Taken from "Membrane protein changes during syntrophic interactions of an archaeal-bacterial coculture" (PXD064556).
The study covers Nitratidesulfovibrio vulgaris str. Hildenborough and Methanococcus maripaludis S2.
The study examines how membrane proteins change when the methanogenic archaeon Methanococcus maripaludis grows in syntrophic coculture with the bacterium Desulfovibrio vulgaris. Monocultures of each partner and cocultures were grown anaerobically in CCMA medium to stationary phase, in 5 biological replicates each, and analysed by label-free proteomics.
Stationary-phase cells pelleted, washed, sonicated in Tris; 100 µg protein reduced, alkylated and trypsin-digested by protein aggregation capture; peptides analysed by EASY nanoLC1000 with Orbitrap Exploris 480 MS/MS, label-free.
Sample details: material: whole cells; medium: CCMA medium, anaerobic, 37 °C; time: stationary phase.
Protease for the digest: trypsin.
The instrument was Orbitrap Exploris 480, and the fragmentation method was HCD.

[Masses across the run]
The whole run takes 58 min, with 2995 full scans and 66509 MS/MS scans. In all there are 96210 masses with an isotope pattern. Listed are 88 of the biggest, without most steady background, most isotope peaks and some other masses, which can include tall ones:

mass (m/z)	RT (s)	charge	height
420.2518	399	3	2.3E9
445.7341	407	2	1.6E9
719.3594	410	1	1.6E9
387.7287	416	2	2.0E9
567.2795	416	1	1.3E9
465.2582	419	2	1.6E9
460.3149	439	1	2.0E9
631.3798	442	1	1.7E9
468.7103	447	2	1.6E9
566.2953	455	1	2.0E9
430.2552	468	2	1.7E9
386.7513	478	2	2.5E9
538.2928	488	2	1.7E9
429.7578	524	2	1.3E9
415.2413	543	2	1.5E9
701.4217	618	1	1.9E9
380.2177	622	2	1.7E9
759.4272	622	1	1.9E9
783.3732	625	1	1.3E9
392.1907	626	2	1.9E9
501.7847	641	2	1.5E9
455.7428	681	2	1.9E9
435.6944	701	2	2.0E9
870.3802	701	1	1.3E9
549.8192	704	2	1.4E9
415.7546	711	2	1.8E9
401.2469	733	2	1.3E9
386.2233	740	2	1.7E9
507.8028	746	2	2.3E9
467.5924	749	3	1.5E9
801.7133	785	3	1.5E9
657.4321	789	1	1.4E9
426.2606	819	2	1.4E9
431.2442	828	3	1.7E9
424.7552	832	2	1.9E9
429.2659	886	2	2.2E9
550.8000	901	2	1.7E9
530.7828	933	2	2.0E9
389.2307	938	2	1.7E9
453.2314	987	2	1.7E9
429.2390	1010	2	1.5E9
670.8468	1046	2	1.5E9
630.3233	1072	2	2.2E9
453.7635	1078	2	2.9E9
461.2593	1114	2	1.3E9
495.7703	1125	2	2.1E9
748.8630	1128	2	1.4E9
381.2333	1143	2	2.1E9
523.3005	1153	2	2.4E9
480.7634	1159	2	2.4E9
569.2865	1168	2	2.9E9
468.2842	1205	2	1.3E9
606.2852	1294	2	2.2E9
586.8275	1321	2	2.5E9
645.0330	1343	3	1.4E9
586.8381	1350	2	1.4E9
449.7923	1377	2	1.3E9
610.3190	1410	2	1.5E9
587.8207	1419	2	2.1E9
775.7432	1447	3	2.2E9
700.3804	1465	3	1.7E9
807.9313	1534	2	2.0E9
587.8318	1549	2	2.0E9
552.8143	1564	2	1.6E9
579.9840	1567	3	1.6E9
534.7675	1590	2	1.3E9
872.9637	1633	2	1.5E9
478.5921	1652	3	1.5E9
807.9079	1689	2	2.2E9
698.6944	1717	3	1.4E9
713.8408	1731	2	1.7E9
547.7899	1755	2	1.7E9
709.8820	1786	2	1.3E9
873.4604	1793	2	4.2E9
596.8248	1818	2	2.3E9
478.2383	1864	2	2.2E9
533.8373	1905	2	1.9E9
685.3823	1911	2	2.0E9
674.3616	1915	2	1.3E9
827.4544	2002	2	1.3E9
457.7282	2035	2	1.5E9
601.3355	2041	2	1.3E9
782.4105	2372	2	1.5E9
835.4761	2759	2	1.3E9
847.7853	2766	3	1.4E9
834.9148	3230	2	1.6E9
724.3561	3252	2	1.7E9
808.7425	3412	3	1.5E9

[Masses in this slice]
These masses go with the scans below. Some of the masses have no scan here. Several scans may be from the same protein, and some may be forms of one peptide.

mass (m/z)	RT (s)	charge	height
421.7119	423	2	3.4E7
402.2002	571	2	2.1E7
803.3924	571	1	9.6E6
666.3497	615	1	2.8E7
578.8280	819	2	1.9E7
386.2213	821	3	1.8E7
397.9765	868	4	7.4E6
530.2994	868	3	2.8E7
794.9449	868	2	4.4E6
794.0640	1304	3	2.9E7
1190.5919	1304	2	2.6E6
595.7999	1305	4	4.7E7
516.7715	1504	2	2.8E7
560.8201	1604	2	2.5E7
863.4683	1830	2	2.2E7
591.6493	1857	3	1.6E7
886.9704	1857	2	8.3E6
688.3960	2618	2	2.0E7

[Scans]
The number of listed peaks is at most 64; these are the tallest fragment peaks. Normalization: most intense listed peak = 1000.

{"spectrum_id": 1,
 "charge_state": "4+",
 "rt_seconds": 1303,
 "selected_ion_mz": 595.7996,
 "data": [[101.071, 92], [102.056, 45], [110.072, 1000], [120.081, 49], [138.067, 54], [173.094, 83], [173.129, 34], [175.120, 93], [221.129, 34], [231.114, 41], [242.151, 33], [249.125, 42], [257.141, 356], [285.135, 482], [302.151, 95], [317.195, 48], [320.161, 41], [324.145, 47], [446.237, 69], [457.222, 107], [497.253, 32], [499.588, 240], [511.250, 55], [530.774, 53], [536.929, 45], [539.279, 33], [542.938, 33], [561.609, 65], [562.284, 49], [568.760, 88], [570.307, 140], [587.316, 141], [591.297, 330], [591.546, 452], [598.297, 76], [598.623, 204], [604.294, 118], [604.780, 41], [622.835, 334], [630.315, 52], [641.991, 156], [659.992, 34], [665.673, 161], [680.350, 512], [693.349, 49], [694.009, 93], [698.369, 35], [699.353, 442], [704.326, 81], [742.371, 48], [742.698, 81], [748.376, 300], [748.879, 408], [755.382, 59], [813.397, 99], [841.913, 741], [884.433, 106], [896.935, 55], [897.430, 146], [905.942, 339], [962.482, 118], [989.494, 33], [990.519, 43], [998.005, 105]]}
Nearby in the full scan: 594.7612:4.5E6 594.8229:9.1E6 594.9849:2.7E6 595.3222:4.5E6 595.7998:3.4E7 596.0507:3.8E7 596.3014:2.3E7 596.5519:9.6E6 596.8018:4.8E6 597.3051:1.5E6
Top candidate: HFTALQGEHDALSLREEEAAR
Reliability: almost certain
From: DUF4139 domain-containing protein (DVU_0631, Q72EE7, Nitratidesulfovibrio vulgaris)
Assignments: {"101.071": "Q immonium", "102.056": "E immonium", "110.072": "H immonium", "120.081": "F immonium", "173.094": "internal TA", "175.120": "y1", "221.129": "internal FT-CO", "231.114": "internal FT-H2O", "242.151": "internal LQ", "249.125": "internal FT", "257.141": "a2", "285.135": "b2", "302.151": "internal FTA-H2O", "317.195": "y3", "320.161": "internal FTA", "446.237": "y4", "457.222": "b4", "499.588": "y13^3", "511.250": "b9^2", "530.774": "y9^2", "561.609": "y15^3", "568.760": "b10^2", "570.307": "b5", "587.316": "y10^2", "591.297": "parent-H2O^4", "591.546": "parent-NH3^4", "604.294": "y16^3", "622.835": "y11^2", "641.991": "y17^3", "665.673": "y18^3", "680.350": "y12^2", "698.369": "b6", "699.353": "y19^3", "704.326": "y6", "748.376": "y20^3", "748.879": "y13^2", "755.382": "b7", "813.397": "y14^2", "841.913": "y15^2", "884.433": "b8", "896.935": "y16-H2O^2", "897.430": "y16-NH3^2", "905.942": "y16^2", "962.482": "y17^2", "989.494": "y18-NH3^2", "998.005": "y18^2"}

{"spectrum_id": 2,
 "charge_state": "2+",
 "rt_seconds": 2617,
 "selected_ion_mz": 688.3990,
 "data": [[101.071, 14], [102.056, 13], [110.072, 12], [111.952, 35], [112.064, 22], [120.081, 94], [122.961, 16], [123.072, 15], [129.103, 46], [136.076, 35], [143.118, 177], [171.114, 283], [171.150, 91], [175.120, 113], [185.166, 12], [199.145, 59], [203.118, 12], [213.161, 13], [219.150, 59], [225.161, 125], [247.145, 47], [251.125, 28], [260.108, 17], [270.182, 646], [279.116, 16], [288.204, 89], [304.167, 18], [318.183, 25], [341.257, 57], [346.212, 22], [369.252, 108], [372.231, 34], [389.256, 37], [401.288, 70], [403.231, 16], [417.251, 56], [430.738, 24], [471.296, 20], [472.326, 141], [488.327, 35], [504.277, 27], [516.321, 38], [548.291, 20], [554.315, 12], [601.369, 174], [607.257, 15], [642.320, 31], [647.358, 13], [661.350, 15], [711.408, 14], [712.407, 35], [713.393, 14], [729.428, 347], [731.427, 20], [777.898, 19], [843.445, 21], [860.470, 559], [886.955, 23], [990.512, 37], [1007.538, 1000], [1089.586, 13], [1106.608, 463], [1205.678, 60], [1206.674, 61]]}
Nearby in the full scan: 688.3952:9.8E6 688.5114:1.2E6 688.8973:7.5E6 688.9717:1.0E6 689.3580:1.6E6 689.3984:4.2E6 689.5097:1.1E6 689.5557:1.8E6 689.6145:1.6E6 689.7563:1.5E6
Top candidate: GLVVFMQEAILR
Reliability: almost certain
From: DUF4139 domain-containing protein (DVU_0631, Q72EE7, Nitratidesulfovibrio vulgaris)
Assignments: {"101.071": "Q immonium", "102.056": "E immonium", "120.081": "F immonium", "143.118": "a2", "171.114": "b2", "171.150": "internal VV-CO", "175.120": "y1", "185.166": "internal LV-CO", "199.145": "internal VV", "213.161": "internal LV", "219.150": "internal VF-CO", "247.145": "internal VF", "251.125": "internal FM-CO", "260.108": "internal MQ", "270.182": "b3", "279.116": "internal FM", "288.204": "y2", "341.257": "a4", "346.212": "internal VVF", "369.252": "b4", "401.288": "y3", "430.738": "y7^2", "472.326": "y4", "488.327": "a5", "504.277": "y8^2", "516.321": "b5", "601.369": "y5", "647.358": "b6", "712.407": "y6-NH3", "729.428": "y6", "843.445": "y7-NH3", "860.470": "y7", "990.512": "y8-NH3", "1007.538": "y8", "1089.586": "y9-NH3", "1106.608": "y9", "1205.678": "y10", "1206.674": "y10 iso1"}

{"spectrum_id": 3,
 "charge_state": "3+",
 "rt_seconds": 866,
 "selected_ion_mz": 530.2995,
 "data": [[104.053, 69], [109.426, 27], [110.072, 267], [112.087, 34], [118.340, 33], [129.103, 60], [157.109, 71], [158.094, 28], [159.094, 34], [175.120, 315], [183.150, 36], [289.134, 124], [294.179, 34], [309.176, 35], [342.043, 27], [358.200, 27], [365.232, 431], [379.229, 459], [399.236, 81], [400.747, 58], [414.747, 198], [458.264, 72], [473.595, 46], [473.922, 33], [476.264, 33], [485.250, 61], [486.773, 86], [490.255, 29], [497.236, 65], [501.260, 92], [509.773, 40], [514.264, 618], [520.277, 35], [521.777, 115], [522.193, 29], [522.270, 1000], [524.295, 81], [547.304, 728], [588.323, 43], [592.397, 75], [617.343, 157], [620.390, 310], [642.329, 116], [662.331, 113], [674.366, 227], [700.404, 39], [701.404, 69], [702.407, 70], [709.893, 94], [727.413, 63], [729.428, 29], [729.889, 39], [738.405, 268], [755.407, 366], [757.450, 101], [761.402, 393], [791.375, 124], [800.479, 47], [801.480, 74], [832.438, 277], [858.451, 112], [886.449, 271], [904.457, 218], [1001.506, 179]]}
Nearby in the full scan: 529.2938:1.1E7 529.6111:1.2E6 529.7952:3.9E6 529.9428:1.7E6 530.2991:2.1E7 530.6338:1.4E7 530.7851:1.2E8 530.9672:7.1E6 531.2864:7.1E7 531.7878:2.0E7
Top candidate: IGPRPVHASGPTLMR
Reliability: almost certain
From: DUF4139 domain-containing protein (DVU_0631, Q72EE7, Nitratidesulfovibrio vulgaris)
Assignments: {"104.053": "M immonium", "110.072": "H immonium", "112.087": "R-NH3 immonium", "157.109": "y1-H2O", "158.094": "y1-NH3", "175.120": "y1", "289.134": "y2-NH3", "309.176": "y5^2", "379.229": "b7^2", "414.747": "b8^2", "458.264": "b9^2", "473.595": "y13^3", "485.250": "y9^2", "486.773": "b10^2", "524.295": "parent-H2O^3", "592.397": "a6", "617.343": "y5", "620.390": "b6", "674.366": "y6", "709.893": "y13^2", "729.889": "y14-NH3^2", "738.405": "y14^2", "757.450": "b7", "761.402": "y7", "832.438": "y8"}

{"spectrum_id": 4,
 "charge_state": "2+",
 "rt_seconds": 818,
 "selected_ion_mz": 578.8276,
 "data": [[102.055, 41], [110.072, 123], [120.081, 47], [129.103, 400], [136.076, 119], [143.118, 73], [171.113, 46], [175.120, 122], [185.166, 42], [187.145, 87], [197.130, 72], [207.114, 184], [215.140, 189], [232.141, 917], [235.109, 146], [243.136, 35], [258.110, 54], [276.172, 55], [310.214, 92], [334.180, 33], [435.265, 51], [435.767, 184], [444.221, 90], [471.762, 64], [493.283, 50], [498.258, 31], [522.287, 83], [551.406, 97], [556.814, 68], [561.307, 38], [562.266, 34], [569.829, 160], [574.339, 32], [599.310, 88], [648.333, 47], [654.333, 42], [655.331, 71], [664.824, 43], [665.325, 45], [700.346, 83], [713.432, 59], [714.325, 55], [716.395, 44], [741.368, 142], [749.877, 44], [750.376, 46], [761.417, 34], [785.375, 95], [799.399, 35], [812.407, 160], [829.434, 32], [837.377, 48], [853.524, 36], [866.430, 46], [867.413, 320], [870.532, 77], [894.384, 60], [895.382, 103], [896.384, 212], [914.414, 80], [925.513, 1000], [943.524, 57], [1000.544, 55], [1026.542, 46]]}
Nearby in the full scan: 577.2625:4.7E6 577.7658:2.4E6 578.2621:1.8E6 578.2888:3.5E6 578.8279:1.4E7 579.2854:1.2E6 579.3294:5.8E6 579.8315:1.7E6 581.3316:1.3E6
Top candidate: LTLASARPDGR
Reliability: almost certain
From: DUF4139 domain-containing protein (DVU_0631, Q72EE7, Nitratidesulfovibrio vulgaris)
Assignments: {"175.120": "y1", "187.145": "a2", "197.130": "b2-H2O", "215.140": "b2", "232.141": "y2", "310.214": "b3-H2O", "444.221": "y4", "471.762": "y9^2", "522.287": "y10^2", "654.333": "y6-NH3", "713.432": "b7", "741.368": "y7-NH3", "812.407": "y8-NH3", "829.434": "y8", "925.513": "b9", "1026.542": "y10-NH3"}

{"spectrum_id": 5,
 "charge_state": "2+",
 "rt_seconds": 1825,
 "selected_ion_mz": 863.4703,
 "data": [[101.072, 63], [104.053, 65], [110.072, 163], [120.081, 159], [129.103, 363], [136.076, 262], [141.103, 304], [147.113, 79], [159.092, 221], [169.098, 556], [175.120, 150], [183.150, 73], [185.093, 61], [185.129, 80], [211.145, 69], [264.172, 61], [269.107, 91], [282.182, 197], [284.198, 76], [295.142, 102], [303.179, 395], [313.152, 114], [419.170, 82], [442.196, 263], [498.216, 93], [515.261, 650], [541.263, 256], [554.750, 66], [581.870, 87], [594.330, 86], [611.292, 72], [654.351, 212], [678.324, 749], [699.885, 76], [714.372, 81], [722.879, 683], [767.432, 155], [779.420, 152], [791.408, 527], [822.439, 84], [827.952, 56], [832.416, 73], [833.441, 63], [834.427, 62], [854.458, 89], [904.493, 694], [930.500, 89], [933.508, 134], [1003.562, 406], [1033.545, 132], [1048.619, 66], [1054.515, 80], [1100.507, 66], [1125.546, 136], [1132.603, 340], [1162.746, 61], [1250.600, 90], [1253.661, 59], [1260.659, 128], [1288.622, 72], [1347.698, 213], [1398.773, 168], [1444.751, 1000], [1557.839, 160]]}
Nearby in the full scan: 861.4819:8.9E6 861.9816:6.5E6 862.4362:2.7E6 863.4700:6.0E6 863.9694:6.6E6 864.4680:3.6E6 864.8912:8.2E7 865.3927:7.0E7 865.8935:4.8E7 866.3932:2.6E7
Top candidate: APLPSQEVLLYPDGAR
Reliability: almost certain
From: DUF4139 domain-containing protein (DVU_0631, Q72EE7, Nitratidesulfovibrio vulgaris)
Assignments: {"101.072": "Q immonium", "136.076": "Y immonium", "141.103": "a2", "169.098": "b2", "175.120": "y1", "183.150": "internal PL-CO", "185.093": "internal PS", "211.145": "internal PL", "264.172": "b3-H2O", "282.182": "b3", "295.142": "internal PSQ-H2O", "303.179": "y3", "313.152": "internal PSQ", "442.196": "internal PSQE", "515.261": "y5", "541.263": "internal PSQEV", "594.330": "b6", "654.351": "internal PSQEVL", "678.324": "y6", "714.372": "y13-NH3^2", "722.879": "y13^2", "779.420": "y14^2", "791.408": "y7", "822.439": "b8", "827.952": "y15^2", "854.458": "parent-H2O^2", "904.493": "y8", "1003.562": "y9", "1132.603": "y10", "1260.659": "y11", "1347.698": "y12", "1444.751": "y13", "1557.839": "y14"}

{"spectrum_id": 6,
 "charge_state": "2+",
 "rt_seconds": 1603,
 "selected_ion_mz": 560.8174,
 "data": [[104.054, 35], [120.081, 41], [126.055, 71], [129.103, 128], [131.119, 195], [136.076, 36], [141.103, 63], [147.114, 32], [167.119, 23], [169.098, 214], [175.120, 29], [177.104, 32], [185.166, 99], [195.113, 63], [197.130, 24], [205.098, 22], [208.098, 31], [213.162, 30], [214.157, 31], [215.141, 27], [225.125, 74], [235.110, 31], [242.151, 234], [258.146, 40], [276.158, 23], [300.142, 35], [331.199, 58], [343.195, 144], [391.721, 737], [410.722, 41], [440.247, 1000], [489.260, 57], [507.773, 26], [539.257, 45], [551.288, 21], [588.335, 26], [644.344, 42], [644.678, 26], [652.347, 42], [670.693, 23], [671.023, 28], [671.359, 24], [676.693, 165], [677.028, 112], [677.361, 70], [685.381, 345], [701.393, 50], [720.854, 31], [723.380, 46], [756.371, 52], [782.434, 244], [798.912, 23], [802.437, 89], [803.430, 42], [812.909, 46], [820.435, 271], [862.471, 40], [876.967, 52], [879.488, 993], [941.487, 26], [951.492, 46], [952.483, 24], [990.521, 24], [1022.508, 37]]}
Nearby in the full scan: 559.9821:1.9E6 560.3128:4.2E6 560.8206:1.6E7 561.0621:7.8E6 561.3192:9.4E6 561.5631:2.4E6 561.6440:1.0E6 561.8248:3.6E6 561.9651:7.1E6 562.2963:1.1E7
Top candidate: LQPPPVGAWR
Reliability: almost certain
From: DUF4139 domain-containing protein (DVU_0631, Q72EE7, Nitratidesulfovibrio vulgaris)
Assignments: {"167.119": "internal PP-CO", "175.120": "y1", "195.113": "internal PP", "197.130": "internal PV", "214.157": "a2", "225.125": "b2-NH3", "242.151": "b2", "343.195": "y6^2", "391.721": "y7^2", "440.247": "y8^2", "489.260": "y4", "685.381": "y6", "782.434": "y7", "879.488": "y8", "990.521": "y9-NH3"}

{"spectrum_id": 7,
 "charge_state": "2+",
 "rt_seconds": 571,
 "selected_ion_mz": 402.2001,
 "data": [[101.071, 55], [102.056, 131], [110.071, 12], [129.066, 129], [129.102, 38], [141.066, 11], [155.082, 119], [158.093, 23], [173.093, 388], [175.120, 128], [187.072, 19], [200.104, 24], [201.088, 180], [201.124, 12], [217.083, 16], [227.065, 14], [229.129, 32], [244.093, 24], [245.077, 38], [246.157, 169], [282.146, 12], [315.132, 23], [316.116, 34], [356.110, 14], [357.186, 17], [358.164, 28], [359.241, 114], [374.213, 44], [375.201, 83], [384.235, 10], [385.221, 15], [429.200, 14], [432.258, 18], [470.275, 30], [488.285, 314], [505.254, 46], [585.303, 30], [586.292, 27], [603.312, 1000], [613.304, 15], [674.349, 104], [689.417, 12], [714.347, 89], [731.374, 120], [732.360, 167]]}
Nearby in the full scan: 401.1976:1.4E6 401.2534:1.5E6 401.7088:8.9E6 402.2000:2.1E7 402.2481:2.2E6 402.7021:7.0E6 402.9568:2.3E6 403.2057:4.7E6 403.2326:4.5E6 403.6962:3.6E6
Top candidate: AEDELAR
Reliability: almost certain
From: DUF4139 domain-containing protein (DVU_0631, Q72EE7, Nitratidesulfovibrio vulgaris)
Assignments: {"102.056": "E immonium", "158.093": "y1-NH3", "173.093": "a2", "175.120": "y1", "201.088": "b2", "217.083": "internal ED-CO", "227.065": "internal ED-H2O", "229.129": "y2-NH3", "245.077": "internal ED", "246.157": "y2", "316.116": "b3", "358.164": "y6-NH3^2", "359.241": "y3", "429.200": "internal DELA", "470.275": "y4-H2O", "488.285": "y4", "585.303": "y5-H2O", "586.292": "y5-NH3", "603.312": "y5", "714.347": "y6-H2O", "732.360": "y6"}
Likely co-fragmented peptide: AGADLEAR, charge 2, m/z 401.71; its peaks: b2 129.066, b3 200.104, b4 315.132, y3 375.201, y6 674.349, y7 731.374

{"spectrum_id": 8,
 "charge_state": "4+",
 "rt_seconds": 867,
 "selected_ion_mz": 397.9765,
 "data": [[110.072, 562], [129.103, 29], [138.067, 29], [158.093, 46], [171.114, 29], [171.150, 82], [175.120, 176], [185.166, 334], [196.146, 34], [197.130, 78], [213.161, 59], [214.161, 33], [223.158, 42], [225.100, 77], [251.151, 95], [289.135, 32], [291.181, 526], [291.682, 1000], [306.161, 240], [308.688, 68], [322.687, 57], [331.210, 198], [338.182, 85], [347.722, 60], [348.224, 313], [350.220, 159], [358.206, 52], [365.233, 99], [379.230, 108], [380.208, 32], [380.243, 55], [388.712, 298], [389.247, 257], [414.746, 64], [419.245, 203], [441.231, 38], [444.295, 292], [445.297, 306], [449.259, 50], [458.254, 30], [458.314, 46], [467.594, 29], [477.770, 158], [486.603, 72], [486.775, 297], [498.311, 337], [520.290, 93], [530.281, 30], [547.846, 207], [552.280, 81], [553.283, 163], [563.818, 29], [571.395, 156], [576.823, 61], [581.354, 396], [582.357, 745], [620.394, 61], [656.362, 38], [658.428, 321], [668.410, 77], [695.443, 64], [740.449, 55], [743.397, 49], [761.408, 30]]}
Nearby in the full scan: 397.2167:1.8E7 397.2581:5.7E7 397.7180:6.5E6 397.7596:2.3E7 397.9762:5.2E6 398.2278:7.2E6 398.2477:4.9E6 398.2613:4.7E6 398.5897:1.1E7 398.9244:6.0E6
Same neutral mass as scan 3, in a different charge state and at about the same time. The peaks in common include that scan's b6, b7^2, b8^2, b10^2, y1 and y7.
Top candidate: IGPRPVHASGPTLMR
Reliability: almost certain
From: DUF4139 domain-containing protein (DVU_0631, Q72EE7, Nitratidesulfovibrio vulgaris)
Assignments: {"110.072": "H immonium", "158.093": "y1-NH3", "171.114": "b2", "175.120": "y1", "289.135": "y2-NH3", "306.161": "y2", "379.230": "b7^2", "414.746": "b8^2", "419.245": "y3", "449.259": "b9-H2O^2", "477.770": "b10-H2O^2", "486.775": "b10^2", "520.290": "y4", "576.823": "b12-H2O^2", "620.394": "b6", "656.362": "y6-H2O", "743.397": "y7-H2O", "761.408": "y7"}
Likely co-fragmented peptide: VIHLGVR, charge 2, m/z 397.26; its peaks: b2 213.161, y3 331.210, b3 350.220, y4 444.295, y5 581.354

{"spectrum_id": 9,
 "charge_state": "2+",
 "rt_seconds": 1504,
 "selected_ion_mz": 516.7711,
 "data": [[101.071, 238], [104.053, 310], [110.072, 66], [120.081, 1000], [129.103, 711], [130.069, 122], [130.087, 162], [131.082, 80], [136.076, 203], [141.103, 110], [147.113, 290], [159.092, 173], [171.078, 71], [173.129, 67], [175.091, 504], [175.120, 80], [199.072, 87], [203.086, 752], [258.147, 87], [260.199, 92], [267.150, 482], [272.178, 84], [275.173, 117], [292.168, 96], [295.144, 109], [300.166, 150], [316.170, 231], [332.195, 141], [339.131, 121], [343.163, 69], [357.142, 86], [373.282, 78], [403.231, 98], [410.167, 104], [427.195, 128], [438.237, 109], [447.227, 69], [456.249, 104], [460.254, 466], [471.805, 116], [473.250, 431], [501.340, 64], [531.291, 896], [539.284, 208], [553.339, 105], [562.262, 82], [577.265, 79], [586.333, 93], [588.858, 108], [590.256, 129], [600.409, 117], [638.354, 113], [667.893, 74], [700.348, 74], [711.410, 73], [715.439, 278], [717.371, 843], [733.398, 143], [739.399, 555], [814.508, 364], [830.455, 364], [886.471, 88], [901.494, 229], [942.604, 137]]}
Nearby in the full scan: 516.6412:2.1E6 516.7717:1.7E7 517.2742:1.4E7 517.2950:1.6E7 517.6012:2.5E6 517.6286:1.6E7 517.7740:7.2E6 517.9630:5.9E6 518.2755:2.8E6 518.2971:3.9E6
Top candidate: MALWAGAGQK
Reliability: almost certain
From: DUF4139 domain-containing protein (DVU_0631, Q72EE7, Nitratidesulfovibrio vulgaris)
Assignments: {"101.071": "Q immonium", "104.053": "M immonium", "129.103": "y1-H2O", "130.087": "y1-NH3", "147.113": "y1", "159.092": "W immonium", "175.091": "a2", "203.086": "b2", "258.147": "y2-NH3", "275.173": "y2", "316.170": "b3", "332.195": "y3", "403.231": "y4", "460.254": "y5", "531.291": "y6", "700.348": "y7-NH3", "717.371": "y7", "830.455": "y8", "901.494": "y9"}
Likely co-fragmented peptide: QSGTAYKVDVQLLK, charge 3, m/z 517.29; its peaks: y2 260.199, y3 373.282, y4 501.340, y5 600.409, y6 715.439, y7 814.508, y8 942.604

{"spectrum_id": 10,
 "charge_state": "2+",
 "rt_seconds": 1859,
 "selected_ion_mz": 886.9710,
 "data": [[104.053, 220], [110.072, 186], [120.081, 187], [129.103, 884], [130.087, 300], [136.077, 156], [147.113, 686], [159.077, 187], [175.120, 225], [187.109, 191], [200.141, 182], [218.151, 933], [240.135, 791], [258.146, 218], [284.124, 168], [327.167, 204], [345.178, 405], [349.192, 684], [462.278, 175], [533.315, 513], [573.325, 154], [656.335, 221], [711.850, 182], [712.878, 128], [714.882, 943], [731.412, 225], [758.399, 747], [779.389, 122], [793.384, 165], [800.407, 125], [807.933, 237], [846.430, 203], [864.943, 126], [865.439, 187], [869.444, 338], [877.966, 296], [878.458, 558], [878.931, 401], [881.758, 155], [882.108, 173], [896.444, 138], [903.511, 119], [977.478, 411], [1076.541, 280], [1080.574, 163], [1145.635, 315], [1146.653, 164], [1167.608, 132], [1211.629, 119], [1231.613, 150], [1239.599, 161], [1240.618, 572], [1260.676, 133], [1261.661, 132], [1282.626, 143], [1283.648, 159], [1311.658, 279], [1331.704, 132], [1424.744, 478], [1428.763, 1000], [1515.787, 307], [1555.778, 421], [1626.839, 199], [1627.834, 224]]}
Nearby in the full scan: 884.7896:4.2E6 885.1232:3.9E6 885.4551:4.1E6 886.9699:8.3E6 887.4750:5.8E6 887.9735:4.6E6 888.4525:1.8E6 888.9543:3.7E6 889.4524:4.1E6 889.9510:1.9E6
Top candidate: GTVSPADLERVDALMAK
Reliability: almost certain
From: DUF4139 domain-containing protein (DVU_0631, Q72EE7, Nitratidesulfovibrio vulgaris)
Assignments: {"104.053": "M immonium", "129.103": "y1-H2O", "130.087": "y1-NH3", "147.113": "y1", "159.077": "b2", "187.109": "internal VS", "200.141": "y2-H2O", "218.151": "y2", "240.135": "b3-H2O", "258.146": "b3", "284.124": "internal PAD", "327.167": "b4-H2O", "345.178": "b4", "349.192": "y3", "462.278": "y4", "533.315": "y5", "573.325": "y10^2", "656.335": "b13^2", "712.878": "b14^2", "714.882": "y13^2", "758.399": "y14^2", "807.933": "y15^2", "877.966": "parent-H2O^2", "878.458": "parent-NH3^2", "903.511": "y8", "1145.635": "y10", "1240.618": "b12", "1260.676": "y11", "1311.658": "b13", "1331.704": "y12", "1424.744": "b14", "1428.763": "y13", "1515.787": "y14", "1555.778": "b15", "1626.839": "b16", "1627.834": "b16 iso1"}

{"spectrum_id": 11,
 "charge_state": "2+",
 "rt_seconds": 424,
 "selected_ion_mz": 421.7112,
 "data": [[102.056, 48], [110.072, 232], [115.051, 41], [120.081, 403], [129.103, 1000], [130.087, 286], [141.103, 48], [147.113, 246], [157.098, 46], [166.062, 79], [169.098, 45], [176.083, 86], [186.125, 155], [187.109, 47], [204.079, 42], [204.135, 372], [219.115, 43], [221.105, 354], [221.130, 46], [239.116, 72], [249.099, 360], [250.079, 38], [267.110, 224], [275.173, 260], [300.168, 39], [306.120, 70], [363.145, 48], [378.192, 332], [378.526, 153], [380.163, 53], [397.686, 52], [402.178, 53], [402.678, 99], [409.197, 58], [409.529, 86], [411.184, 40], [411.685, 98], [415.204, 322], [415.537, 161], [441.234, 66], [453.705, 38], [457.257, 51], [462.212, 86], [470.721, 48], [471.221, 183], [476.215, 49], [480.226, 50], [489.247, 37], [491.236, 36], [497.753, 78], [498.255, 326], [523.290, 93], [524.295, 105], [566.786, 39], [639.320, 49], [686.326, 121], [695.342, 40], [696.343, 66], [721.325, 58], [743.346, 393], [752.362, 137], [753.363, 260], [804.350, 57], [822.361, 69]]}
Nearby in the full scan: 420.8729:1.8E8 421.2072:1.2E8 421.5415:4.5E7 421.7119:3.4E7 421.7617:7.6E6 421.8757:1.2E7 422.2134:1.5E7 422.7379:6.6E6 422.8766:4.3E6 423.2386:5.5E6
Top candidate: VGGGDNAPR
Reliability: highly likely
From: DUF4139 domain-containing protein (DVU_0631, Q72EE7, Nitratidesulfovibrio vulgaris)
Assignments: {"129.103": "a2", "157.098": "b2", "186.125": "a3", "457.257": "y4", "686.326": "y7", "743.346": "y8"}

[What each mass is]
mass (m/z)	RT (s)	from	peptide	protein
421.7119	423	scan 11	VGGGDNAPR	DUF4139 domain-containing protein (Q72EE7)
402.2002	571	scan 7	AEDELAR	DUF4139 domain-containing protein (Q72EE7)
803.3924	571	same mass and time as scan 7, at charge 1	AEDELAR	DUF4139 domain-containing protein (Q72EE7)
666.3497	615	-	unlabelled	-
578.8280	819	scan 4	LTLASARPDGR	DUF4139 domain-containing protein (Q72EE7)
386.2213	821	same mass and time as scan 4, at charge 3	LTLASARPDGR	DUF4139 domain-containing protein (Q72EE7)
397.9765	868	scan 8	IGPRPVHASGPTLMR	DUF4139 domain-containing protein (Q72EE7)
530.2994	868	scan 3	IGPRPVHASGPTLMR	DUF4139 domain-containing protein (Q72EE7)
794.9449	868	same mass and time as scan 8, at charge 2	IGPRPVHASGPTLMR	DUF4139 domain-containing protein (Q72EE7)
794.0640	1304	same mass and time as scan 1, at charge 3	HFTALQGEHDALSLREEEAAR	DUF4139 domain-containing protein (Q72EE7)
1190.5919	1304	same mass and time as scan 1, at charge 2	HFTALQGEHDALSLREEEAAR	DUF4139 domain-containing protein (Q72EE7)
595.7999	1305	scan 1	HFTALQGEHDALSLREEEAAR	DUF4139 domain-containing protein (Q72EE7)
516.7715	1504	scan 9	MALWAGAGQK	DUF4139 domain-containing protein (Q72EE7)
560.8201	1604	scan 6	LQPPPVGAWR	DUF4139 domain-containing protein (Q72EE7)
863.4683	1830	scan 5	APLPSQEVLLYPDGAR	DUF4139 domain-containing protein (Q72EE7)
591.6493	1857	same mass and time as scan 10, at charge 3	GTVSPADLERVDALMAK	DUF4139 domain-containing protein (Q72EE7)
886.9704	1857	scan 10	GTVSPADLERVDALMAK	DUF4139 domain-containing protein (Q72EE7)
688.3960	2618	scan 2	GLVVFMQEAILR	DUF4139 domain-containing protein (Q72EE7)

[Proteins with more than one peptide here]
- Scans 1, 2, 3, 4, 5, 6, 7, 8, 9, 10 and 11: 10 peptides of DUF4139 domain-containing protein (DVU_0631, Q72EE7, Nitratidesulfovibrio vulgaris). These scans cover residues 33-48, 133-180, 185-200, 239-250 and 262-297 of its 521 residues.